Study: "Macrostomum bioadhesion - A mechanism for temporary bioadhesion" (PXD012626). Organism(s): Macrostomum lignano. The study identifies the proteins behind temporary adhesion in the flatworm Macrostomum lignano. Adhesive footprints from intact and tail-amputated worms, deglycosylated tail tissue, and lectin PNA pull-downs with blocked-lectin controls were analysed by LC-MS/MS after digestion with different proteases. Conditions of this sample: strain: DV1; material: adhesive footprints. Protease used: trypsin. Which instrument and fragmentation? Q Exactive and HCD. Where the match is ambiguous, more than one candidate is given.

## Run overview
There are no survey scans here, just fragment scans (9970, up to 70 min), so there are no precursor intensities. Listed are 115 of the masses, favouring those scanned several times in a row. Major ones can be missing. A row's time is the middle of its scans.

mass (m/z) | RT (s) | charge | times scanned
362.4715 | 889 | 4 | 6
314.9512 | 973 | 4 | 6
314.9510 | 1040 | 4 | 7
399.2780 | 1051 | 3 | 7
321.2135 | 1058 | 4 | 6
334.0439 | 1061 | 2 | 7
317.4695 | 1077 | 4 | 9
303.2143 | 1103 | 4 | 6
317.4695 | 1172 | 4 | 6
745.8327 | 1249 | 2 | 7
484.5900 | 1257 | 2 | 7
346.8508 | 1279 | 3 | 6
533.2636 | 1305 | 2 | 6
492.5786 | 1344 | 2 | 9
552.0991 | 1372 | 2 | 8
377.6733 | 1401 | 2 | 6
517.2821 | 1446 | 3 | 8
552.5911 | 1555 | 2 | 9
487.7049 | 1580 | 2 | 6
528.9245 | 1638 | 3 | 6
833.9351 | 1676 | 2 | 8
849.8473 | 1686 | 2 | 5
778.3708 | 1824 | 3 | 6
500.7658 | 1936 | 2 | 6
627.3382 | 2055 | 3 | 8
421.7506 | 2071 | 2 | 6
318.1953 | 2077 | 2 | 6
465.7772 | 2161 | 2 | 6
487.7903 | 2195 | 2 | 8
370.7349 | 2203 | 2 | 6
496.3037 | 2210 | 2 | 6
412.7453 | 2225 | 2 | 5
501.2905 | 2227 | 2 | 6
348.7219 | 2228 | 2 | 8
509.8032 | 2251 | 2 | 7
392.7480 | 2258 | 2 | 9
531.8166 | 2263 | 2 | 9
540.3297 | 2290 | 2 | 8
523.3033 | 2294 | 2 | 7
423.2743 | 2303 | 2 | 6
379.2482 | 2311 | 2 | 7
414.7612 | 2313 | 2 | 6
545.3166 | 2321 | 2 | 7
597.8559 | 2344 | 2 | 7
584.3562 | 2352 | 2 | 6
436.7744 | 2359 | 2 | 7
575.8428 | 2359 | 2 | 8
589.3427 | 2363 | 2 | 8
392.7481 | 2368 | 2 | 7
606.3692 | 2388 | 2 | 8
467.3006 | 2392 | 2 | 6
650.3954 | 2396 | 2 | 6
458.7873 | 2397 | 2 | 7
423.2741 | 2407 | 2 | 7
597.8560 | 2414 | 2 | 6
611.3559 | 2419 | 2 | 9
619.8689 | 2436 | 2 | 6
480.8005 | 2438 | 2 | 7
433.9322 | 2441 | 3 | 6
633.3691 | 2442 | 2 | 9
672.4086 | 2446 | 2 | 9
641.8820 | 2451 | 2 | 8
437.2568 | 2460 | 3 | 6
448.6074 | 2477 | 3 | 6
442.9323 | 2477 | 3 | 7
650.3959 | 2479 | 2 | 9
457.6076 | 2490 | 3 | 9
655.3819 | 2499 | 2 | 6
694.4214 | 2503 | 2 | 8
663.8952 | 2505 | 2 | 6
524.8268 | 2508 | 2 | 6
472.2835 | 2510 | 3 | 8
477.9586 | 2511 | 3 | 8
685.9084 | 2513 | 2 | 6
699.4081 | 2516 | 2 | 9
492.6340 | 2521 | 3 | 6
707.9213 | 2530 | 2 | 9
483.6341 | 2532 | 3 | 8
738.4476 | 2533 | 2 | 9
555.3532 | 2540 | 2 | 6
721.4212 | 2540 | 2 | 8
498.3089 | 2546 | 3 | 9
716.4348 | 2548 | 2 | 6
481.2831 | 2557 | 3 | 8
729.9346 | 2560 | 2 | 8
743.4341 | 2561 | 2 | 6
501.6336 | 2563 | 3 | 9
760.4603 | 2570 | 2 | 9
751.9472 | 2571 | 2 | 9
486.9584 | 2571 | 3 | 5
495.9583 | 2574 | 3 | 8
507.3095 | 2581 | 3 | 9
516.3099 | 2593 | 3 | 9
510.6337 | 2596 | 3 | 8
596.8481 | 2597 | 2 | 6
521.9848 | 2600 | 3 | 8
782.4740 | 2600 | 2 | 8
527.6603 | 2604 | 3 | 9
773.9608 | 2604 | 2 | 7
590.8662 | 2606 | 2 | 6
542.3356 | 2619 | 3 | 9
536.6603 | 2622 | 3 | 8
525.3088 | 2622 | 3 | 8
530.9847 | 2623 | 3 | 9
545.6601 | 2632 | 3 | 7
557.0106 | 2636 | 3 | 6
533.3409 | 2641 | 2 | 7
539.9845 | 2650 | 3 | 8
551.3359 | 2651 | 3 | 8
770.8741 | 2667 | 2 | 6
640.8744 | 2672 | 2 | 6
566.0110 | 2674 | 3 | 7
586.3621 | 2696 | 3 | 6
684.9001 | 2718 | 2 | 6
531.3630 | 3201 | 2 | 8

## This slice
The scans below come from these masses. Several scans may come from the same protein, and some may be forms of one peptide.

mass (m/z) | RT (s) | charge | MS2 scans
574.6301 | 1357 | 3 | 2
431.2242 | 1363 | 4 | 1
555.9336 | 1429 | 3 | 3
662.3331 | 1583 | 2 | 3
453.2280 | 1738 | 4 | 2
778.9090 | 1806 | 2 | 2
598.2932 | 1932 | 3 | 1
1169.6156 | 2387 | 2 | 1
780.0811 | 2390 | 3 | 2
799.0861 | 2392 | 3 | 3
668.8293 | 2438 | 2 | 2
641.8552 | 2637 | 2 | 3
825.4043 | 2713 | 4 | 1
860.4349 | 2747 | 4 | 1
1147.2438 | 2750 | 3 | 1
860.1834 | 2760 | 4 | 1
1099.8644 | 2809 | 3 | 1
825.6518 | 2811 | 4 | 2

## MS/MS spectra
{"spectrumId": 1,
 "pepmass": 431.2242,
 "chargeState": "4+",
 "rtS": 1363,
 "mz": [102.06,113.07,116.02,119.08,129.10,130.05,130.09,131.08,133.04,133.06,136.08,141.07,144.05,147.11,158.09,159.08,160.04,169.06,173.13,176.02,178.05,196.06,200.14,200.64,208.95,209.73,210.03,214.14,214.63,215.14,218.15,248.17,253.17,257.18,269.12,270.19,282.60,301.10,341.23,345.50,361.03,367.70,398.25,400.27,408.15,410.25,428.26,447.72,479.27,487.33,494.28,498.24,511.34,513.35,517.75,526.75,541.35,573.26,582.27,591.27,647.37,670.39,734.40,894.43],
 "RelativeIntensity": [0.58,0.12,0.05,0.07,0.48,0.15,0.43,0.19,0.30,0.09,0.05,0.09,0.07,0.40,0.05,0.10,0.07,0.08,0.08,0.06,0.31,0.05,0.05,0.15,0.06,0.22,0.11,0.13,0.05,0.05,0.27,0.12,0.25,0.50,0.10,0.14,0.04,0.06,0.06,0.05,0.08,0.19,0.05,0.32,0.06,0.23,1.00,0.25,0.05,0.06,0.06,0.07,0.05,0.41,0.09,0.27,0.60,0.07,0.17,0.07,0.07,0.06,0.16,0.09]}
Best candidate: LRASLEGTC[Carbamidomethyl]SC[Carbamidomethyl]RIAK
Estimated confidence: firm, 99%
Protein: VWFA domain-containing protein (BOX15_Mlig022224g1, A0A267GJ37)
Explained peaks: 428.26: b4 | 541.35: b5 | 102.06: imm. E | 129.10: y1-H2O | 130.09: y1-NH3 | 513.35: a5 | 147.11: y1 | 400.27: a4 | 133.04: imm. C(cam) | 218.15: y2 | 526.75: y9++ | 253.17: b2-NH3 | 447.72: y7++ | 410.25: b4-H2O | 367.70: y6++ | 131.08: int(AS-CO) | 582.27: y10-H2O++ | 734.40: y6 | 270.19: b2 | 159.08: int(AS) | 894.43: y7 | 141.07: int(AS-H2O) | 517.75: y9-H2O++ | 647.37: y5 | 591.27: y10++ | 498.24: y8++ | 487.33: y4 | 341.23: b3 | 670.39: b6 | 200.14: y2-H2O | 214.63: b4++

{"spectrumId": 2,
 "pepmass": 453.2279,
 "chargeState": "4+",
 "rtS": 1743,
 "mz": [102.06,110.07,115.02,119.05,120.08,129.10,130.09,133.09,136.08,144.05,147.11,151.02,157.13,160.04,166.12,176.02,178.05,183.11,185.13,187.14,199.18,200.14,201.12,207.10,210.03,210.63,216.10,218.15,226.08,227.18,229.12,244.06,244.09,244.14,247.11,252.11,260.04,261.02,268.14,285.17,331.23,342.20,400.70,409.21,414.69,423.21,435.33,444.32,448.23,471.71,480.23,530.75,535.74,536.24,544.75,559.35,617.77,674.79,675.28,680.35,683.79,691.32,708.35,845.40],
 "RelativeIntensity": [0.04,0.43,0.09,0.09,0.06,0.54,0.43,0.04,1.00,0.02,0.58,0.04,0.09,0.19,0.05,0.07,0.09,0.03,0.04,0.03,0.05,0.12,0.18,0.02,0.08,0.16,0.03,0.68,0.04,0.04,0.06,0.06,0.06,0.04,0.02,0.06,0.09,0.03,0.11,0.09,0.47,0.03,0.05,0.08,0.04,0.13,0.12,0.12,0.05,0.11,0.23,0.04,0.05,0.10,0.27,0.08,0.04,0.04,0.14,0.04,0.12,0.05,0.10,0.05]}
Best candidate: QRYPYHNEYDILAK
Estimated confidence: firm, 99%
Protein: VWFA domain-containing protein (BOX15_Mlig022224g1, A0A267GJ37)
Explained peaks: 136.08: imm. Y | 218.15: y2 | 147.11: y1 | 129.10: y1-H2O | 331.23: y3 | 130.09: y1-NH3 | 110.07: imm. H | 544.75: b8++ | 480.23: b7++ | 201.12: y2-NH3 | 675.28: b10-NH3++ | 423.21: b6++ | 444.32: y4 | 200.14: y2-H2O | 683.79: b10++ | 268.14: b2-NH3 | 471.71: b7-NH3++ | 536.24: b8-NH3++ | 708.35: b5 | 157.13: int(LA-CO) | 285.17: b2 | 559.35: y5 | 244.09: int(NE) | 229.12: int(DI) | 252.11: int(HN) | 199.18: int(IL-CO) | 845.40: b6 | 448.23: b3 | 166.12: y3++ | 691.32: b5-NH3 | 535.74: b8-H2O++ | 102.06: imm. E | 185.13: int(LA) | 414.69: b6-NH3++ | 680.35: a5 | 674.79: b10-H2O++ | 617.77: b9-NH3++ | 226.08: int(NE-H2O) | 227.18: int(IL) | 342.20: int(DIL) | 216.10: int(NE-CO)

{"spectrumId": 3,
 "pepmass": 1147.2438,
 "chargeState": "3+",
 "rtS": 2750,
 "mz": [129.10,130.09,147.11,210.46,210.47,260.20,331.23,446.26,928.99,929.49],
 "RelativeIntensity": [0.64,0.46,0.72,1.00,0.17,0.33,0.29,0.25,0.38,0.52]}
Best candidate: SVIWNFIRPIRASSGGDC[Carbamidomethyl]PEYSLSGIEDALK via the M+2 peak
Estimated confidence: tentative, 60%
Protein: VWFA domain-containing protein (BOX15_Mlig022224g1, A0A267GJ37), if the peptide is right
Explained peaks: 147.11: y1 | 129.10: y1-H2O | 929.49: b17++ iso1 | 130.09: y1-NH3 | 928.99: b17++ | 260.20: y2 | 331.23: y3 | 446.26: y4

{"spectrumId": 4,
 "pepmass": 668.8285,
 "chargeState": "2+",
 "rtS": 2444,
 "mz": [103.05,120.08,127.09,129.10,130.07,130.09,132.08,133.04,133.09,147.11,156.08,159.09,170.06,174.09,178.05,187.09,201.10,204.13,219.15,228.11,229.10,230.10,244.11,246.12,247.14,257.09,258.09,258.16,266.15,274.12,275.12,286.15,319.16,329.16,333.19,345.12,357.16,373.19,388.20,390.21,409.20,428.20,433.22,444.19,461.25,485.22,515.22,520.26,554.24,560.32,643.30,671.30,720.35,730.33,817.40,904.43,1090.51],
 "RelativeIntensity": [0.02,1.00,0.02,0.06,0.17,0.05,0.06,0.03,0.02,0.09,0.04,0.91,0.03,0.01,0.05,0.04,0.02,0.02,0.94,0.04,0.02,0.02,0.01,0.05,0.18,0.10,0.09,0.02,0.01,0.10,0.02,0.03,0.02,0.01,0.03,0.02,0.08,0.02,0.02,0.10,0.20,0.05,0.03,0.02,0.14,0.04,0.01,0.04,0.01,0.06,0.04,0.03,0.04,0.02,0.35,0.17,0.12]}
Best candidate: FVWSPC[Carbamidomethyl]VAGWK
Estimated confidence: firm, 99%
Protein: VWFA domain-containing protein (BOX15_Mlig022224g1, A0A267GJ37)
Explained peaks: 120.08: imm. F | 219.15: a2 | 159.09: imm. W | 817.40: y7 | 409.20: y7++ | 247.14: b2 | 904.43: y8 | 461.25: y4 | 1090.51: y9 | 390.21: y3 | 274.12: int(WS) | 147.11: y1 | 258.09: int(PC[Carbamidomethyl]) | 357.16: int(PC[Carbamidomethyl]V) | 560.32: y5 | 129.10: y1-H2O | 130.09: y1-NH3 | 246.12: int(WS-CO) | 428.20: int(PC[Carbamidomethyl]VA) | 720.35: y6 | 520.26: b4 | 485.22: int(PC[Carbamidomethyl]VAG) | 333.19: y2 | 671.30: int(PC[Carbamidomethyl]VAGW) | 133.04: imm. C(cam) | 286.15: int(VW) | 433.22: b3 | 230.10: int(PC[Carbamidomethyl]-CO) | 444.19: int(SPC[Carbamidomethyl]V) | 373.19: y3-NH3 | 258.16: int(VW-CO) | 345.12: int(SPC[Carbamidomethyl]) | 244.11: int(GW)

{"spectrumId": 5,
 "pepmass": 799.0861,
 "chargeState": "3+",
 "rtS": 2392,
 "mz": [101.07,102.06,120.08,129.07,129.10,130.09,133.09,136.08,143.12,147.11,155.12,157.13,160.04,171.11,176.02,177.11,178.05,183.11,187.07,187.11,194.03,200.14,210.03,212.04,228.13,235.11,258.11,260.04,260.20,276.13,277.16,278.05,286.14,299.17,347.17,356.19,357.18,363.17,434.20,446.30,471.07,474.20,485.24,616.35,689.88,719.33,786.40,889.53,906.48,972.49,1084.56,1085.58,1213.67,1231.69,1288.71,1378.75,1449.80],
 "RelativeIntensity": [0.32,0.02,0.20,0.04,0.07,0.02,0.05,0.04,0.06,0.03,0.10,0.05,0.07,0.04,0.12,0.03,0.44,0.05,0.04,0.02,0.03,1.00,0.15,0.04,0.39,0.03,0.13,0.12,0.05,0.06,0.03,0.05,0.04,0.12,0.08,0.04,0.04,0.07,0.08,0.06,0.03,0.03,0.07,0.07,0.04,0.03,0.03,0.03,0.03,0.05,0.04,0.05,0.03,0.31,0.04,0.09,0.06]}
Best candidate: [Carbamidomethyl]-AVAGEVSFQAFPSSASKLDSVLK
Estimated confidence: good, 85%
Protein: VWFA domain-containing protein (BOX15_Mlig022224g1, A0A267GJ37)
Explained peaks: 200.14: a2 | 228.13: b2 | 101.07: a1 | 1231.69: y12 | 120.08: imm. F | 258.11: int(AGE) | 299.17: b3 | 1378.75: y13 | 434.20: int(SFQA) | 347.17: int(FQA) | 616.35: y12++ | 363.17: int(SFQ) | 129.10: y1-H2O | 485.24: b5 | 143.12: int(VA-CO) | 446.30: y4 | 276.13: int(FQ) | 1449.80: y14 | 260.20: y2 | 357.18: int(VAGE) | 171.11: int(VA) | 1084.56: y21++ | 187.07: int(GE) | 689.88: y13++ | 356.19: b4 | 286.14: int(GEV) | 129.07: b1 | 147.11: y1 | 906.48: y17++ | 235.11: int(SF) | 1213.67: y12-H2O | 889.53: y8 | 187.11: int(VS) | 130.09: y1-NH3 | 102.06: imm. E

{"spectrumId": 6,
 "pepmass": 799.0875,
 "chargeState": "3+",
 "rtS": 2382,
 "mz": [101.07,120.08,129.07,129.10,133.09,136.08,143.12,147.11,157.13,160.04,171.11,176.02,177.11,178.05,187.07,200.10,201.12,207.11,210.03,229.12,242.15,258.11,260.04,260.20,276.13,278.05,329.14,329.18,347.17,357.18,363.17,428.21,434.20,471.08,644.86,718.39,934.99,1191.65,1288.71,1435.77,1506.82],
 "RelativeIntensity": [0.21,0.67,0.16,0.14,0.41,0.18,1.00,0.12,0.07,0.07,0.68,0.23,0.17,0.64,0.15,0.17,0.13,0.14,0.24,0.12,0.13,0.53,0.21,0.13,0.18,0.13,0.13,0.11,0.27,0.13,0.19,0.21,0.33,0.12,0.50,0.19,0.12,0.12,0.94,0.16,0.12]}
Best candidate: AVAGEVSFQAFPSSASK[Carbamidomethyl]LDSVLK
Estimated confidence: speculative, 20%
Close rivals: AVAGEVSFQAFPSSASKLD[Carbamidomethyl]SVLK - speculative, 15%
Positional isomers that this scan does not fully resolve.
Protein: VWFA domain-containing protein (BOX15_Mlig022224g1, A0A267GJ37), if the peptide is right
Explained peaks (top candidate): 143.12: a2 | 1288.71: y12 | 171.11: b2 | 120.08: imm. F | 258.11: int(AGE) | 644.86: y12++ | 434.20: int(SFQA) | 347.17: int(FQA) | 428.21: b5 | 101.07: imm. Q | 363.17: int(SFQ) | 718.39: y13++ | 276.13: int(FQ) | 200.10: int(QA) | 129.07: int(AG) | 1435.77: y13 | 187.07: int(GE) | 129.10: y1-H2O | 260.20: y2 | 357.18: int(VAGE) | 242.15: b3 | 201.12: int(EV-CO) | 1191.65: y11 | 147.11: y1 | 934.99: y17++ | 229.12: int(EV) | 1506.82: y14

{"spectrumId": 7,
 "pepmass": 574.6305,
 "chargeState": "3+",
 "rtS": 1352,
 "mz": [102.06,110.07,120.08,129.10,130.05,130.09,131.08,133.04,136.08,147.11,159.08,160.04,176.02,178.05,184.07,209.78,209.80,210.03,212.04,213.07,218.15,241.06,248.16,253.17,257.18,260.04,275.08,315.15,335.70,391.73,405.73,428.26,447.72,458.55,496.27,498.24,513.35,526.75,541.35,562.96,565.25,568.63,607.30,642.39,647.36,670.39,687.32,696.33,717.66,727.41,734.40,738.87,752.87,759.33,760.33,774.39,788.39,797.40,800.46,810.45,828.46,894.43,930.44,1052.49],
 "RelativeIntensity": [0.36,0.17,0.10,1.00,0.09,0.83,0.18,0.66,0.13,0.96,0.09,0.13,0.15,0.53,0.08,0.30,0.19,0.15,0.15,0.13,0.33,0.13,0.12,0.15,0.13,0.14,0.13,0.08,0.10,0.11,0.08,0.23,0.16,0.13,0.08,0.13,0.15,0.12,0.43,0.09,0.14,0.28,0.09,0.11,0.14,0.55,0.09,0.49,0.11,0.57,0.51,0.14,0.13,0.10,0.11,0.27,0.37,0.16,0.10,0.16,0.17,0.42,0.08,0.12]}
The same neutral mass as scan 1, in a different charge state and at about the same time. Recurring here: that scan's y1, y2, y5, y6, y7, y7++, y8++ and y9++.
Best candidate: LRASLEGTC[Carbamidomethyl]SC[Carbamidomethyl]RIAK
Estimated confidence: firm, 99%
Protein: VWFA domain-containing protein (BOX15_Mlig022224g1, A0A267GJ37)
Explained peaks: 129.10: y1-H2O | 147.11: y1 | 130.09: y1-NH3 | 133.04: imm. C(cam) | 727.41: b7 | 670.39: b6 | 734.40: y6 | 696.33: b12++ | 541.35: b5 | 894.43: y7 | 788.39: b14++ | 102.06: imm. E | 218.15: y2 | 568.63: parent-H2O+++ | 428.26: b4 | 131.08: int(AS-CO) | 828.46: b8 | 447.72: y7++ | 810.45: b8-H2O | 253.17: b2-NH3 | 513.35: a5 | 647.36: y5 | 752.87: b13++ | 498.24: y8++ | 1052.49: y9 | 526.75: y9++ | 642.39: a6 | 335.70: b6++ | 800.46: a8 | 687.32: b12-H2O++ | 159.08: int(AS) | 405.73: b8-H2O++

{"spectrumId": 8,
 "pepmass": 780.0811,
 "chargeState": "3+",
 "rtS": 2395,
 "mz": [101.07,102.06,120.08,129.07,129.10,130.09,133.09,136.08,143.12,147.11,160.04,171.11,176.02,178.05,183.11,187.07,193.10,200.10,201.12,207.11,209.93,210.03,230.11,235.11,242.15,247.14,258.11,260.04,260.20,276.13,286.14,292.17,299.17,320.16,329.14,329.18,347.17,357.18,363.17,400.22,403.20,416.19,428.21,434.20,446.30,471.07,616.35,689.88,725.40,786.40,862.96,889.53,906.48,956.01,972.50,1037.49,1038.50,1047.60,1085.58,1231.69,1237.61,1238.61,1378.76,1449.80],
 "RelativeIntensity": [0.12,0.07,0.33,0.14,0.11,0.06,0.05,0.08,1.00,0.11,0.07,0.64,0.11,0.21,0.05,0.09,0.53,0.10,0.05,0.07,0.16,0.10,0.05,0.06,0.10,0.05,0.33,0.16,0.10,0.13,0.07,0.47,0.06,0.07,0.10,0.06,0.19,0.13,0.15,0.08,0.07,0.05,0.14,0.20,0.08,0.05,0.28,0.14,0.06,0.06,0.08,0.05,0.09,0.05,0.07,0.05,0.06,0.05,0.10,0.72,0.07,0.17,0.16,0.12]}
Compared with scan 5, the neutral mass is about 57.01 Da lighter. Recurring here: scan 5's y4, y8, y12, y12++, y13, y13++, y14 and y17++. Shifted by that mass: scan 5's b2 to 171.11, b3 to 242.15, b4 to 299.17, b5 to 428.21.
Best candidate: AVAGEVSFQAFPSSASKLDSVLK
Estimated confidence: firm, 99%
Protein: VWFA domain-containing protein (BOX15_Mlig022224g1, A0A267GJ37)
Explained peaks: 143.12: a2 | 1231.69: y12 | 171.11: b2 | 120.08: imm. F | 258.11: int(AGE) | 616.35: y12++ | 434.20: int(SFQA) | 347.17: int(FQA) | 1378.76: y13 | 363.17: int(SFQ) | 129.07: int(AG) | 428.21: b5 | 689.88: y13++ | 276.13: int(FQ) | 357.18: int(VAGE) | 101.07: imm. Q | 1449.80: y14 | 129.10: y1-H2O | 147.11: y1 | 242.15: b3 | 200.10: int(QA) | 260.20: y2 | 187.07: int(GE) | 906.48: y17++ | 400.22: a5 | 446.30: y4 | 862.96: y16++ | 403.20: int(AFPS) | 102.06: imm. E | 207.11: int(SF-CO) | 286.14: int(GEV) | 130.09: y1-NH3 | 299.17: b4 | 235.11: int(SF) | 725.40: y14++ | 889.53: y8 | 956.01: y18++ | 1047.60: y10

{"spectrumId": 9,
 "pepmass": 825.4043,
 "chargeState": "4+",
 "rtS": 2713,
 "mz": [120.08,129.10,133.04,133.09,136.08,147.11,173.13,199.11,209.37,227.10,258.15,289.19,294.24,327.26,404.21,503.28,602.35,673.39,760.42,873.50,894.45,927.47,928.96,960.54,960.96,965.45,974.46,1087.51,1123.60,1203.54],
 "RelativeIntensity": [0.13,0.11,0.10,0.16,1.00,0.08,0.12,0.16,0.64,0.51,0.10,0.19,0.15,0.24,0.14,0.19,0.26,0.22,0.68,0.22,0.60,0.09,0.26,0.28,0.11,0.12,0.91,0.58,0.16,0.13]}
Best candidate: ELWDRLDSIFARGGGDC[Carbamidomethyl]PEYSLSAVVDAAK via the M+1 peak
Estimated confidence: good, 90%
Protein: VWFA domain-containing protein (BOX15_Mlig022224g1, A0A267GJ37)
Explained peaks: 136.08: imm. Y | 760.42: y8 | 227.10: int(PE) | 960.54: y10 | 602.35: y6 | 673.39: y7 | 873.50: y9 | 289.19: y3 | 503.28: y5 | 199.11: int(PE-CO) | 1123.60: y11 | 404.21: y4 | 120.08: imm. F | 129.10: y1-H2O | 133.04: imm. C(cam) | 258.15: int(SAV) | 147.11: y1

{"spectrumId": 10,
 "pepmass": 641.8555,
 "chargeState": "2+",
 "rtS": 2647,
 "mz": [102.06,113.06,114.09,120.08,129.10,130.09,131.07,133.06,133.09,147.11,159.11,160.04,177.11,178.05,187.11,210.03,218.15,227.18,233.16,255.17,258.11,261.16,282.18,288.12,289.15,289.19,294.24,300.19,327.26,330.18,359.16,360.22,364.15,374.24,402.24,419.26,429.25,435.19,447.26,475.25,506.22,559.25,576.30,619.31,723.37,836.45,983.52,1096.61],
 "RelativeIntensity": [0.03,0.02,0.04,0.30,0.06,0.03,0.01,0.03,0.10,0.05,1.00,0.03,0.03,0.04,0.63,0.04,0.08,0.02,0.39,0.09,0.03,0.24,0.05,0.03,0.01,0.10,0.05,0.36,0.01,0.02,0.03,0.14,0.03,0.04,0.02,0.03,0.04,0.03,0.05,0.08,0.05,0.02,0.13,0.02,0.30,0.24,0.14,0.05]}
Best candidate: SVLFLFTDAAAK
Estimated confidence: firm, 99%
Protein: VWFA domain-containing protein (BOX15_Mlig022224g1, A0A267GJ37)
Explained peaks: 159.11: a2 | 187.11: b2 | 233.16: int(LF-CO) | 300.19: b3 | 120.08: imm. F | 723.37: y7 | 836.45: y8 | 261.16: int(LF) | 360.22: y4 | 983.52: y9 | 576.30: y6 | 289.19: y3 | 475.25: y5 | 218.15: y2 | 129.10: y1-H2O | 147.11: y1 | 282.18: b3-H2O | 1096.61: y10 | 447.26: b4 | 429.25: b4-H2O | 374.24: int(LFL) | 419.26: a4 | 288.12: int(TDA) | 130.09: y1-NH3 | 359.16: int(TDAA) | 435.19: int(FTDA) | 364.15: int(FTD) | 258.11: int(DAA)

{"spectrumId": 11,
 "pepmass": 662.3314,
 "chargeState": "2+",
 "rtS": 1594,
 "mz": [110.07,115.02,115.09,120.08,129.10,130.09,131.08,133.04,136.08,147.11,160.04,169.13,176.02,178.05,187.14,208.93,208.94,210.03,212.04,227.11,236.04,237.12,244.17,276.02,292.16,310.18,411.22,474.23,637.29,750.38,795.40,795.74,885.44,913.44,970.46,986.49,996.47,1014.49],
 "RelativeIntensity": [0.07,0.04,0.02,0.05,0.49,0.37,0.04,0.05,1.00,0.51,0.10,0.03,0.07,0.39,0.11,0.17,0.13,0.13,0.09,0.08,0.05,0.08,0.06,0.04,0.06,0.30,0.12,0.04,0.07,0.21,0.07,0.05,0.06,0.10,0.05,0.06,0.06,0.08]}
Best candidate: SRTEYLYTYK
Estimated confidence: firm, 98%
Protein: VWFA domain-containing protein (BOX15_Mlig022224g1, A0A267GJ37)
Explained peaks: 136.08: imm. Y | 147.11: y1 | 129.10: y1-H2O | 130.09: y1-NH3 | 310.18: y2 | 750.38: b6 | 411.22: y3 | 913.44: b7 | 227.11: b2-NH3 | 1014.49: b8 | 637.29: b5 | 986.49: a8 | 292.16: y2-H2O | 885.44: a7 | 996.47: b8-H2O | 474.23: b4

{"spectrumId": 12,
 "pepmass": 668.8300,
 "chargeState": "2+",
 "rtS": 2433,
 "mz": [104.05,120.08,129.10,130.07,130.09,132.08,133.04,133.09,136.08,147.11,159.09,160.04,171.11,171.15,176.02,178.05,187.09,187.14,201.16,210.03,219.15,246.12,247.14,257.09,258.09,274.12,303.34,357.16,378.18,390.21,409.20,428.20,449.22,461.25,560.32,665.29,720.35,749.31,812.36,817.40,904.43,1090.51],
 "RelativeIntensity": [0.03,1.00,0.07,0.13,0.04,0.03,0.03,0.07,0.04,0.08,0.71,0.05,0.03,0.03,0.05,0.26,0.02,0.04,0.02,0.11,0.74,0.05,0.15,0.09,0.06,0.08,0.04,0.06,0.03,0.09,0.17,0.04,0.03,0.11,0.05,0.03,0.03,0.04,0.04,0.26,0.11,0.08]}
The same precursor as scan 4 and at about the same time. Shared peaks include scan 4's y3, y4, y5, y6, y7, y7++, y8 and y9.
Best candidate: FVWSPC[Carbamidomethyl]VAGWK
Estimated confidence: firm, 99%
Protein: VWFA domain-containing protein (BOX15_Mlig022224g1, A0A267GJ37)
Explained peaks: 120.08: imm. F | 219.15: a2 | 159.09: imm. W | 817.40: y7 | 409.20: y7++ | 247.14: b2 | 904.43: y8 | 461.25: y4 | 390.21: y3 | 1090.51: y9 | 274.12: int(WS) | 147.11: y1 | 129.10: y1-H2O | 357.16: int(PC[Carbamidomethyl]V) | 258.09: int(PC[Carbamidomethyl]) | 246.12: int(WS-CO) | 560.32: y5 | 428.20: int(PC[Carbamidomethyl]VA) | 130.09: y1-NH3 | 720.35: y6 | 171.11: int(VA) | 133.04: imm. C(cam)

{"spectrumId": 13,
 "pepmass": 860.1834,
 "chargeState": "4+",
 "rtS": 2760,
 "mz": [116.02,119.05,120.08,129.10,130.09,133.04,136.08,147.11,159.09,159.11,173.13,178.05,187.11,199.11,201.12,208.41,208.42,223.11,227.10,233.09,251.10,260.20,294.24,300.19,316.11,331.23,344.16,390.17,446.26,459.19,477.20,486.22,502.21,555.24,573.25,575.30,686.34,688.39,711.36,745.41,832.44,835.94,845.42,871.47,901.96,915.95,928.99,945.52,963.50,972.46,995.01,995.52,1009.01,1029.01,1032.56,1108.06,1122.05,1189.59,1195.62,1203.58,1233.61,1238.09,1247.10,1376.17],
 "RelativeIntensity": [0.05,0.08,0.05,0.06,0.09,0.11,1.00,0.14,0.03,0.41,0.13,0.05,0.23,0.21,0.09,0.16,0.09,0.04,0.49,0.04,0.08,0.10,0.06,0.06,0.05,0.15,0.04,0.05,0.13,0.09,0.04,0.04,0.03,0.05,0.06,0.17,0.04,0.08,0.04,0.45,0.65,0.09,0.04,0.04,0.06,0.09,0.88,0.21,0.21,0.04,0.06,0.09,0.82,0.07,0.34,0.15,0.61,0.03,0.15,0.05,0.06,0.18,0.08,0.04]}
Best candidate: SVIWNFIRPIRASSGGDC[Carbamidomethyl]PEYSLSGIEDALK
Estimated confidence: firm, 99%
Protein: VWFA domain-containing protein (BOX15_Mlig022224g1, A0A267GJ37)
Explained peaks: 136.08: imm. Y | 928.99: b17++ | 1009.01: b18++ | 832.44: y8 | 1122.05: b20++ | 227.10: int(PE) | 745.41: y7 | 159.11: a2 | 1032.56: y10 | 187.11: b2 | 199.11: int(PE-CO) | 945.52: y9 | 1238.09: b22-H2O++ | 575.30: y5 | 1195.62: y11 | 331.23: y3 | 147.11: y1 | 446.26: y4 | 173.13: int(SL-CO) | 133.04: imm. C(cam) | 260.20: y2 | 130.09: y1-NH3 | 201.12: int(SL) | 688.39: y6 | 1247.10: b22++ | 251.10: int(YS) | 300.19: b3 | 129.10: y1-H2O | 1203.58: b21++ | 316.11: int(EDA) | 390.17: int(PEY) | 120.08: imm. F | 711.36: y13++ | 223.11: int(YS-CO) | 233.09: int(YS-H2O) | 477.20: int(PEYS) | 159.09: imm. W

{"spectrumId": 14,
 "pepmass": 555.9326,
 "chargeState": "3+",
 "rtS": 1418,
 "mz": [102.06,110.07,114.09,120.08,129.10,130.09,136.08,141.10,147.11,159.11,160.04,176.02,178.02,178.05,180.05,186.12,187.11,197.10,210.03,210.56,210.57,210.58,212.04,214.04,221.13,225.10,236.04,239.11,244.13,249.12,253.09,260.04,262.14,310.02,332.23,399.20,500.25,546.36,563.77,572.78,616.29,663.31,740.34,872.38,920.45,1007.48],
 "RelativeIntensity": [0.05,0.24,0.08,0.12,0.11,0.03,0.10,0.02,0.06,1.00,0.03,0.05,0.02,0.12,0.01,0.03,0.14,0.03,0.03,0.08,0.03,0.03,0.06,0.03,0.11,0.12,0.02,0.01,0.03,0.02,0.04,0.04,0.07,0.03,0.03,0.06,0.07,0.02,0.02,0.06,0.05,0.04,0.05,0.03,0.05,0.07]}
Best candidate: SVTFSHSSGLYTHDK
Estimated confidence: firm, 99%
Protein: VWFA domain-containing protein (BOX15_Mlig022224g1, A0A267GJ37)
Explained peaks: 159.11: a2 | 110.07: imm. H | 187.11: b2 | 225.10: int(SH) | 120.08: imm. F | 129.10: y1-H2O | 221.13: int(TF-CO) | 136.08: imm. Y | 262.14: y2 | 1007.48: y9 | 500.25: y4 | 572.78: y10++ | 399.20: y3 | 147.11: y1 | 920.45: y8 | 616.29: y11++ | 740.34: y13++ | 663.31: y5 | 253.09: int(HD) | 130.09: y1-NH3 | 197.10: int(SH-CO) | 872.38: b9-H2O | 244.13: y2-H2O | 249.12: int(TF) | 563.77: y10-H2O++ | 239.11: int(TH)

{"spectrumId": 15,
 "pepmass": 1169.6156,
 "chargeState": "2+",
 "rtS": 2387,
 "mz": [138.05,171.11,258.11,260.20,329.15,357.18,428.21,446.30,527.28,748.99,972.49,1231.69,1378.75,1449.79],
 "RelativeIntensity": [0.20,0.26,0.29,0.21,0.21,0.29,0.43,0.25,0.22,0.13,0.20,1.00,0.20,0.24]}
Same neutral mass as scan 8, in a different charge state and at about the same time. Recurring here: scan 8's b2, b5, y2, y4, y12, y13 and y14.
Best candidate: AVAGEVSFQAFPSSASKLDSVLK
Estimated confidence: good, 90%
Protein: VWFA domain-containing protein (BOX15_Mlig022224g1, A0A267GJ37)
Explained peaks: 1231.69: y12 | 428.21: b5 | 357.18: int(VAGE) | 258.11: int(AGE) | 171.11: b2 | 446.30: y4 | 1449.79: y14 | 527.28: b6 | 260.20: y2 | 1378.75: y13

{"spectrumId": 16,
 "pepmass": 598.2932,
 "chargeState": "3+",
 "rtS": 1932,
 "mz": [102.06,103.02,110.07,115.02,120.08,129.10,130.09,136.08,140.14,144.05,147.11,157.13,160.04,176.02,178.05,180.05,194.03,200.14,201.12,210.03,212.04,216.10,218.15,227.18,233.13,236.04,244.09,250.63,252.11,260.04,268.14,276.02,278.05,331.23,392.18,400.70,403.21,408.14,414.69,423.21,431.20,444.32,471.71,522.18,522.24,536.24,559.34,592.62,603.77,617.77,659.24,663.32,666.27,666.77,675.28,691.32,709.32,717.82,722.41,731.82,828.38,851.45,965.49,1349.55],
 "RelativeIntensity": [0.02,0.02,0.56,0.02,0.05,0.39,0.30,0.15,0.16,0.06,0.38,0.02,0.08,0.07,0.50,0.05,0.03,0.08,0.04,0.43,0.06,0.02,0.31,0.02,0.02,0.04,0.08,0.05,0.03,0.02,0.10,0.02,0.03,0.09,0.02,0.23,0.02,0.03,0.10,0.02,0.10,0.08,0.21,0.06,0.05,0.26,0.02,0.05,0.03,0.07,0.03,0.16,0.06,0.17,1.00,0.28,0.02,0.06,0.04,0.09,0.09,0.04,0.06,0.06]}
Compared with scan 2, this peptide measures about 17.02 Da lighter. The peaks in common include that scan's y1, y2, y3, y4 and y5. Moved by the same mass, divided by the ion's charge: that scan's b2 to 268.14, b3 to 431.20, b5 to 691.32, b6 to 828.38, b6++ to 414.69.
Best candidate: [Gln->pyro-Glu]-QRYPYHNEYDILAK
Estimated confidence: firm, 99%
Protein: VWFA domain-containing protein (BOX15_Mlig022224g1, A0A267GJ37)
Explained peaks: 675.28: b10++ | 110.07: imm. H | 129.10: y1-H2O | 147.11: y1 | 218.15: y2 | 130.09: y1-NH3 | 691.32: b5 | 536.24: b8++ | 471.71: b7++ | 666.77: b10-NH3++ | 663.32: a5 | 136.08: imm. Y | 268.14: b2 | 414.69: b6++ | 431.20: b3 | 331.23: y3 | 828.38: b6 | 731.82: b11++ | 244.09: int(NE) | 200.14: y2-H2O | 444.32: y4 | 617.77: b9++ | 666.27: b10-H2O++ | 522.18: int(NEYD) | 965.49: y8 | 1349.55: b10 | 592.62: parent-NH3+++ | 851.45: y7 | 201.12: y2-NH3 | 722.41: y6 | 252.11: int(HN) | 408.14: int(EYD) | 392.18: int(YDI) | 227.18: int(IL) | 403.21: a3 | 559.34: y5 | 102.06: imm. E | 216.10: int(NE-CO)

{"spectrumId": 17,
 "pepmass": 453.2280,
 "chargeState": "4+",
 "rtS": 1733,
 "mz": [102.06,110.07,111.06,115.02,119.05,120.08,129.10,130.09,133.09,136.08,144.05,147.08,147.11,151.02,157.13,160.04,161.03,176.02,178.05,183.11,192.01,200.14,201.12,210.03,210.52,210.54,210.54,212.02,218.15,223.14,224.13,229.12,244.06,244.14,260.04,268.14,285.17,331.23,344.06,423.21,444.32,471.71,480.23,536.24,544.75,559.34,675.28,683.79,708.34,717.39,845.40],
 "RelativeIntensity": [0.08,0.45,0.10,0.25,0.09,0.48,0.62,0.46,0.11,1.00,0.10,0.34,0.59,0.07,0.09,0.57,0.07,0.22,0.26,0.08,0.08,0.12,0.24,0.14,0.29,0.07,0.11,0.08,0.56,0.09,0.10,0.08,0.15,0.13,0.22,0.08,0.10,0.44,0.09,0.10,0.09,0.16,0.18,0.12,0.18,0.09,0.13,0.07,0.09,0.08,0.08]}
The same precursor as scan 2 and at about the same time. Shared peaks include scan 2's b7++, b8++, b10++, y1, y2, y3, y4 and y5.
Best candidate: QRYPYHNEYDILAK
Estimated confidence: firm, 99%
Protein: VWFA domain-containing protein (BOX15_Mlig022224g1, A0A267GJ37)
Explained peaks: 136.08: imm. Y | 129.10: y1-H2O | 147.11: y1 | 218.15: y2 | 130.09: y1-NH3 | 110.07: imm. H | 331.23: y3 | 201.12: y2-NH3 | 544.75: b8++ | 480.23: b7++ | 471.71: b7-NH3++ | 675.28: b10-NH3++ | 536.24: b8-NH3++ | 200.14: y2-H2O | 285.17: b2 | 423.21: b6++ | 444.32: y4 | 559.34: y5 | 708.34: b5 | 229.12: int(DI) | 102.06: imm. E | 268.14: b2-NH3 | 845.40: b6 | 683.79: b10++

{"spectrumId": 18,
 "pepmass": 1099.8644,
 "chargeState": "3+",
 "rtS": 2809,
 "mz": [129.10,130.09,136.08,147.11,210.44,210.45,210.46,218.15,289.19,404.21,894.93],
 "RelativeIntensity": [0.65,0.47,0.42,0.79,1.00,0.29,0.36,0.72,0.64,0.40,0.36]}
Best candidate: ELWDRLDSIFARGGGDC[Carbamidomethyl]PEYSLSAVVDAAK
Estimated confidence: tentative, 60%
Protein: VWFA domain-containing protein (BOX15_Mlig022224g1, A0A267GJ37), if the peptide is right
Explained peaks: 147.11: y1 | 218.15: y2 | 129.10: y1-H2O | 289.19: y3 | 130.09: y1-NH3 | 136.08: imm. Y | 404.21: y4 | 894.93: b16++

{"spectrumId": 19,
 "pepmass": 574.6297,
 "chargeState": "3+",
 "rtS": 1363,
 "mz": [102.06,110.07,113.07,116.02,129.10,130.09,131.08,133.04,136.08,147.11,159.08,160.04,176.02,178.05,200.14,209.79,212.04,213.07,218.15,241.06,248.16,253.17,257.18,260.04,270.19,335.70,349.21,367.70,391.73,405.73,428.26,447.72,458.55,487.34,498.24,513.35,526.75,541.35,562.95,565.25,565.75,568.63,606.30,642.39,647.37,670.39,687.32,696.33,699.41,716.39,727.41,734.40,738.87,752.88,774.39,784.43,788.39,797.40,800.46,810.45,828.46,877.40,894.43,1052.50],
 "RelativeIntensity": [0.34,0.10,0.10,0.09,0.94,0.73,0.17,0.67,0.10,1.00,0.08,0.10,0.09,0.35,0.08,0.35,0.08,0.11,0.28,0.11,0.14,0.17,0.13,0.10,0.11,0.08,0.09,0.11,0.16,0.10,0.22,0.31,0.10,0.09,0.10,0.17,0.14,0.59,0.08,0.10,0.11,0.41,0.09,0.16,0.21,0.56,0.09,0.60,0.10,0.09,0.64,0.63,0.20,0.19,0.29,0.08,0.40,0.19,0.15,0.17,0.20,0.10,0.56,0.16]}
Same neutral mass as scan 1, at another charge and at about the same time. The peaks in common include scan 1's y4, y5, y6, y6++, y7, y7++, y8++ and y9++.
Best candidate: LRASLEGTC[Carbamidomethyl]SC[Carbamidomethyl]RIAK
Estimated confidence: firm, 99%
Protein: VWFA domain-containing protein (BOX15_Mlig022224g1, A0A267GJ37)
Explained peaks: 147.11: y1 | 129.10: y1-H2O | 130.09: y1-NH3 | 133.04: imm. C(cam) | 727.41: b7 | 734.40: y6 | 696.33: b12++ | 541.35: b5 | 670.39: b6 | 894.43: y7 | 568.63: parent-H2O+++ | 788.39: b14++ | 102.06: imm. E | 447.72: y7++ | 218.15: y2 | 428.26: b4 | 647.37: y5 | 828.46: b8 | 752.88: b13++ | 131.08: int(AS-CO) | 810.45: b8-H2O | 253.17: b2-NH3 | 513.35: a5 | 642.39: a6 | 1052.50: y9 | 800.46: a8 | 526.75: y9++ | 367.70: y6++ | 270.19: b2 | 405.73: b8-H2O++ | 498.24: y8++ | 699.41: a7 | 877.40: y7-NH3 | 716.39: y6-H2O | 487.34: y4 | 687.32: b12-H2O++ | 335.70: b6++ | 200.14: y2-H2O | 159.08: int(AS)

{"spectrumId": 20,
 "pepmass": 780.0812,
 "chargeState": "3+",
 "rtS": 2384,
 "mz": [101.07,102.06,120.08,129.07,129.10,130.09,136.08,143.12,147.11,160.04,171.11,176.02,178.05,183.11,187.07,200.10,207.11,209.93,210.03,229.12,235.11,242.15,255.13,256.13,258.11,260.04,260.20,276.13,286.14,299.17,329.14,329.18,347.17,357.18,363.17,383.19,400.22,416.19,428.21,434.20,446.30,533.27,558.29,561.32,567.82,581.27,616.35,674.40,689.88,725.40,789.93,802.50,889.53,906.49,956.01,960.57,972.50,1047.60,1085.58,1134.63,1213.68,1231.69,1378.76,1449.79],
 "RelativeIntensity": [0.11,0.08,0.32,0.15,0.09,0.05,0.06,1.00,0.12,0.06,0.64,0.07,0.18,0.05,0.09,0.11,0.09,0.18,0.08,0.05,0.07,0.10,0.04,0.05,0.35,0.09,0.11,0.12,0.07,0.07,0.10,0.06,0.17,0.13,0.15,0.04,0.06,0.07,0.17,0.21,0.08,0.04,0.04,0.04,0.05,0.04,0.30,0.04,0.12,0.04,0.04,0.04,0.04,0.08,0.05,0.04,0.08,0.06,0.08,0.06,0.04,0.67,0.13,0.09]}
Same precursor as scan 8 and at about the same time. Shared peaks include scan 8's y12, y12++, y13, y13++, y14, y14++, y17++ and y18++.
Best candidate: AVAGEVSFQAFPSSASKLDSVLK
Estimated confidence: firm, 99%
Protein: VWFA domain-containing protein (BOX15_Mlig022224g1, A0A267GJ37)
Explained peaks: 143.12: a2 | 1231.69: y12 | 171.11: b2 | 258.11: int(AGE) | 120.08: imm. F | 616.35: y12++ | 434.20: int(SFQA) | 347.17: int(FQA) | 428.21: b5 | 363.17: int(SFQ) | 129.07: int(AG) | 1378.76: y13 | 357.18: int(VAGE) | 276.13: int(FQ) | 689.88: y13++ | 147.11: y1 | 101.07: imm. Q | 200.10: int(QA) | 260.20: y2 | 242.15: b3 | 129.10: y1-H2O | 1449.79: y14 | 187.07: int(GE) | 207.11: int(SF-CO) | 906.49: y17++ | 446.30: y4 | 102.06: imm. E | 299.17: b4 | 235.11: int(SF) | 286.14: int(GEV) | 1134.63: y11 | 1047.60: y10 | 400.22: a5 | 130.09: y1-NH3 | 229.12: int(EV) | 956.01: y18++ | 567.82: y11++ | 725.40: y14++ | 889.53: y8 | 674.40: y6 | 558.29: int(PSSASK) | 802.50: y7 | 960.57: y9 | 561.32: y5 | 1213.68: y12-H2O

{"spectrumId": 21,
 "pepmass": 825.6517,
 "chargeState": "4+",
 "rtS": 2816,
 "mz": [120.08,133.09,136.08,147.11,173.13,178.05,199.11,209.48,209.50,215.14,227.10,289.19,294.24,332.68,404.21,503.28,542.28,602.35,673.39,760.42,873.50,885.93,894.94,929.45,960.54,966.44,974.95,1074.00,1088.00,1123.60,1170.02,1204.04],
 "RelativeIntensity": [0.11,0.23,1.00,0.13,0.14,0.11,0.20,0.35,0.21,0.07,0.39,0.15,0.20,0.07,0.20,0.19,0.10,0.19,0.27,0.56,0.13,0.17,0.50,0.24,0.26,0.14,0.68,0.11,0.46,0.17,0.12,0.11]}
Best candidate: ELWDRLDSIFARGGGDC[Carbamidomethyl]PEYSLSAVVDAAK via the M+2 peak
Estimated confidence: good, 90%
Protein: VWFA domain-containing protein (BOX15_Mlig022224g1, A0A267GJ37)
Explained peaks: 136.08: imm. Y | 974.95: b17++ | 760.42: y8 | 894.94: b16++ | 1088.00: b19++ | 227.10: int(PE) | 673.39: y7 | 960.54: y10 | 199.11: int(PE-CO) | 404.21: y4 | 503.28: y5 | 602.35: y6 | 885.93: b16-H2O++ | 1123.60: y11 | 289.19: y3 | 966.44: b17-NH3++ | 873.50: y9 | 147.11: y1 | 1204.04: b21-H2O++ | 120.08: imm. F | 215.14: a2

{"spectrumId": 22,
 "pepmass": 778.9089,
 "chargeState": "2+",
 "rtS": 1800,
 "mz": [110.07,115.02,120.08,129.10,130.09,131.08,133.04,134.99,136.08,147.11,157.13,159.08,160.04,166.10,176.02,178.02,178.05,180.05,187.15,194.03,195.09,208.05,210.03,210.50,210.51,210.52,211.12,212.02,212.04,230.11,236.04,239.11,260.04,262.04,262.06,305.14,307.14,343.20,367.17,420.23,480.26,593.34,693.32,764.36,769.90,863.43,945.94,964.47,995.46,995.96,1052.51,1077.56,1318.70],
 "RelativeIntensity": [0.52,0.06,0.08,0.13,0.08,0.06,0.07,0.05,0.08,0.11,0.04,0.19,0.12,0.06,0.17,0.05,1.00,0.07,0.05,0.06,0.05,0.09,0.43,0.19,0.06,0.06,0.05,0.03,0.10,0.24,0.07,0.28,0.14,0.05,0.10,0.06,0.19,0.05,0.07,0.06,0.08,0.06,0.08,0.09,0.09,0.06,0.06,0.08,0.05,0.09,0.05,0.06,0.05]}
Best candidate: HTQIITVATGDLC[Carbamidomethyl]K
Estimated confidence: firm, 99%
Protein: VWFA domain-containing protein (BOX15_Mlig022224g1, A0A267GJ37)
Explained peaks: 110.07: imm. H | 239.11: b2 | 230.11: int(ATG) | 307.14: y2 | 129.10: y1-H2O | 147.11: y1 | 769.90: parent-H2O++ | 764.36: y7 | 480.26: b4 | 130.09: y1-NH3 | 964.47: y9 | 693.32: y6 | 367.17: b3 | 133.04: imm. C(cam) | 1077.56: y10 | 420.23: y3 | 593.34: b5 | 863.43: y8 | 211.12: a2 | 1318.70: y12 | 343.20: int(TQI)

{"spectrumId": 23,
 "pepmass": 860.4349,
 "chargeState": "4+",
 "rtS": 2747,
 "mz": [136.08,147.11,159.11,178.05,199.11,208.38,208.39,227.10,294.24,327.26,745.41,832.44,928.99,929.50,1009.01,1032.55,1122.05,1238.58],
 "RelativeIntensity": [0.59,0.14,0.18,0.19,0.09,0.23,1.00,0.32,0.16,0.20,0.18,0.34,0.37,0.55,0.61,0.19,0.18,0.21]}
Best candidate: SVIWNFIRPIRASSGGDC[Carbamidomethyl]PEYSLSGIEDALK via the M+1 peak
Estimated confidence: tentative, 60%
Protein: VWFA domain-containing protein (BOX15_Mlig022224g1, A0A267GJ37), if the peptide is right
Explained peaks: 1009.01: b18++ | 136.08: imm. Y | 929.50: b17++ iso1 | 928.99: b17++ | 832.44: y8 | 227.10: int(PE) | 1238.58: b22-NH3++ | 1032.55: y10 | 745.41: y7 | 1122.05: b20++ | 159.11: a2 | 147.11: y1 | 199.11: int(PE-CO)

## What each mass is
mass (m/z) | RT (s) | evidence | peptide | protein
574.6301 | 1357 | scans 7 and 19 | LRASLEGTC[Carbamidomethyl]SC[Carbamidomethyl]RIAK | VWFA domain-containing protein (A0A267GJ37)
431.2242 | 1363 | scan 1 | LRASLEGTC[Carbamidomethyl]SC[Carbamidomethyl]RIAK | VWFA domain-containing protein (A0A267GJ37)
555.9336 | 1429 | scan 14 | SVTFSHSSGLYTHDK | VWFA domain-containing protein (A0A267GJ37)
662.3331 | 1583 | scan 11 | SRTEYLYTYK | VWFA domain-containing protein (A0A267GJ37)
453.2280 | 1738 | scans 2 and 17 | QRYPYHNEYDILAK | VWFA domain-containing protein (A0A267GJ37)
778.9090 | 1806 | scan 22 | HTQIITVATGDLC[Carbamidomethyl]K | VWFA domain-containing protein (A0A267GJ37)
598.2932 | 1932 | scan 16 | [Gln->pyro-Glu]-QRYPYHNEYDILAK | VWFA domain-containing protein (A0A267GJ37)
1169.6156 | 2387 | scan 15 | AVAGEVSFQAFPSSASKLDSVLK | VWFA domain-containing protein (A0A267GJ37)
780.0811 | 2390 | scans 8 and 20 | AVAGEVSFQAFPSSASKLDSVLK | VWFA domain-containing protein (A0A267GJ37)
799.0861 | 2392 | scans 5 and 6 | [Carbamidomethyl]-AVAGEVSFQAFPSSASKLDSVLK | VWFA domain-containing protein (A0A267GJ37)
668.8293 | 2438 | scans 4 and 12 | FVWSPC[Carbamidomethyl]VAGWK | VWFA domain-containing protein (A0A267GJ37)
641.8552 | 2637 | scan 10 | SVLFLFTDAAAK | VWFA domain-containing protein (A0A267GJ37)
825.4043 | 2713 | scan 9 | ELWDRLDSIFARGGGDC[Carbamidomethyl]PEYSLSAVVDAAK via the M+1 peak | VWFA domain-containing protein (A0A267GJ37)
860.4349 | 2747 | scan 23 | SVIWNFIRPIRASSGGDC[Carbamidomethyl]PEYSLSGIEDALK via the M+1 peak (uncertain) | VWFA domain-containing protein (A0A267GJ37), if the peptide is right
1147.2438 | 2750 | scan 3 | SVIWNFIRPIRASSGGDC[Carbamidomethyl]PEYSLSGIEDALK via the M+2 peak (uncertain) | VWFA domain-containing protein (A0A267GJ37), if the peptide is right
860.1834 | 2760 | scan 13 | SVIWNFIRPIRASSGGDC[Carbamidomethyl]PEYSLSGIEDALK | VWFA domain-containing protein (A0A267GJ37)
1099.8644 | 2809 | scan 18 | ELWDRLDSIFARGGGDC[Carbamidomethyl]PEYSLSAVVDAAK (uncertain) | VWFA domain-containing protein (A0A267GJ37), if the peptide is right
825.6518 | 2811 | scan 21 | ELWDRLDSIFARGGGDC[Carbamidomethyl]PEYSLSAVVDAAK via the M+2 peak | VWFA domain-containing protein (A0A267GJ37)

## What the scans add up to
- Scans 1, 2, 4, 5, 7, 8, 9, 10, 11, 12, 13, 14, 15, 16, 17, 19, 20, 21 and 22: 10 peptides of VWFA domain-containing protein (BOX15_Mlig022224g1, A0A267GJ37). These scans cover residues 117-147, 153-164, 247-261, 362-391, 425-438, 440-453, 477-499, 571-591 and 689-703 of its 4112 residues. Scans 3, 6, 18 and 23 may belong here too.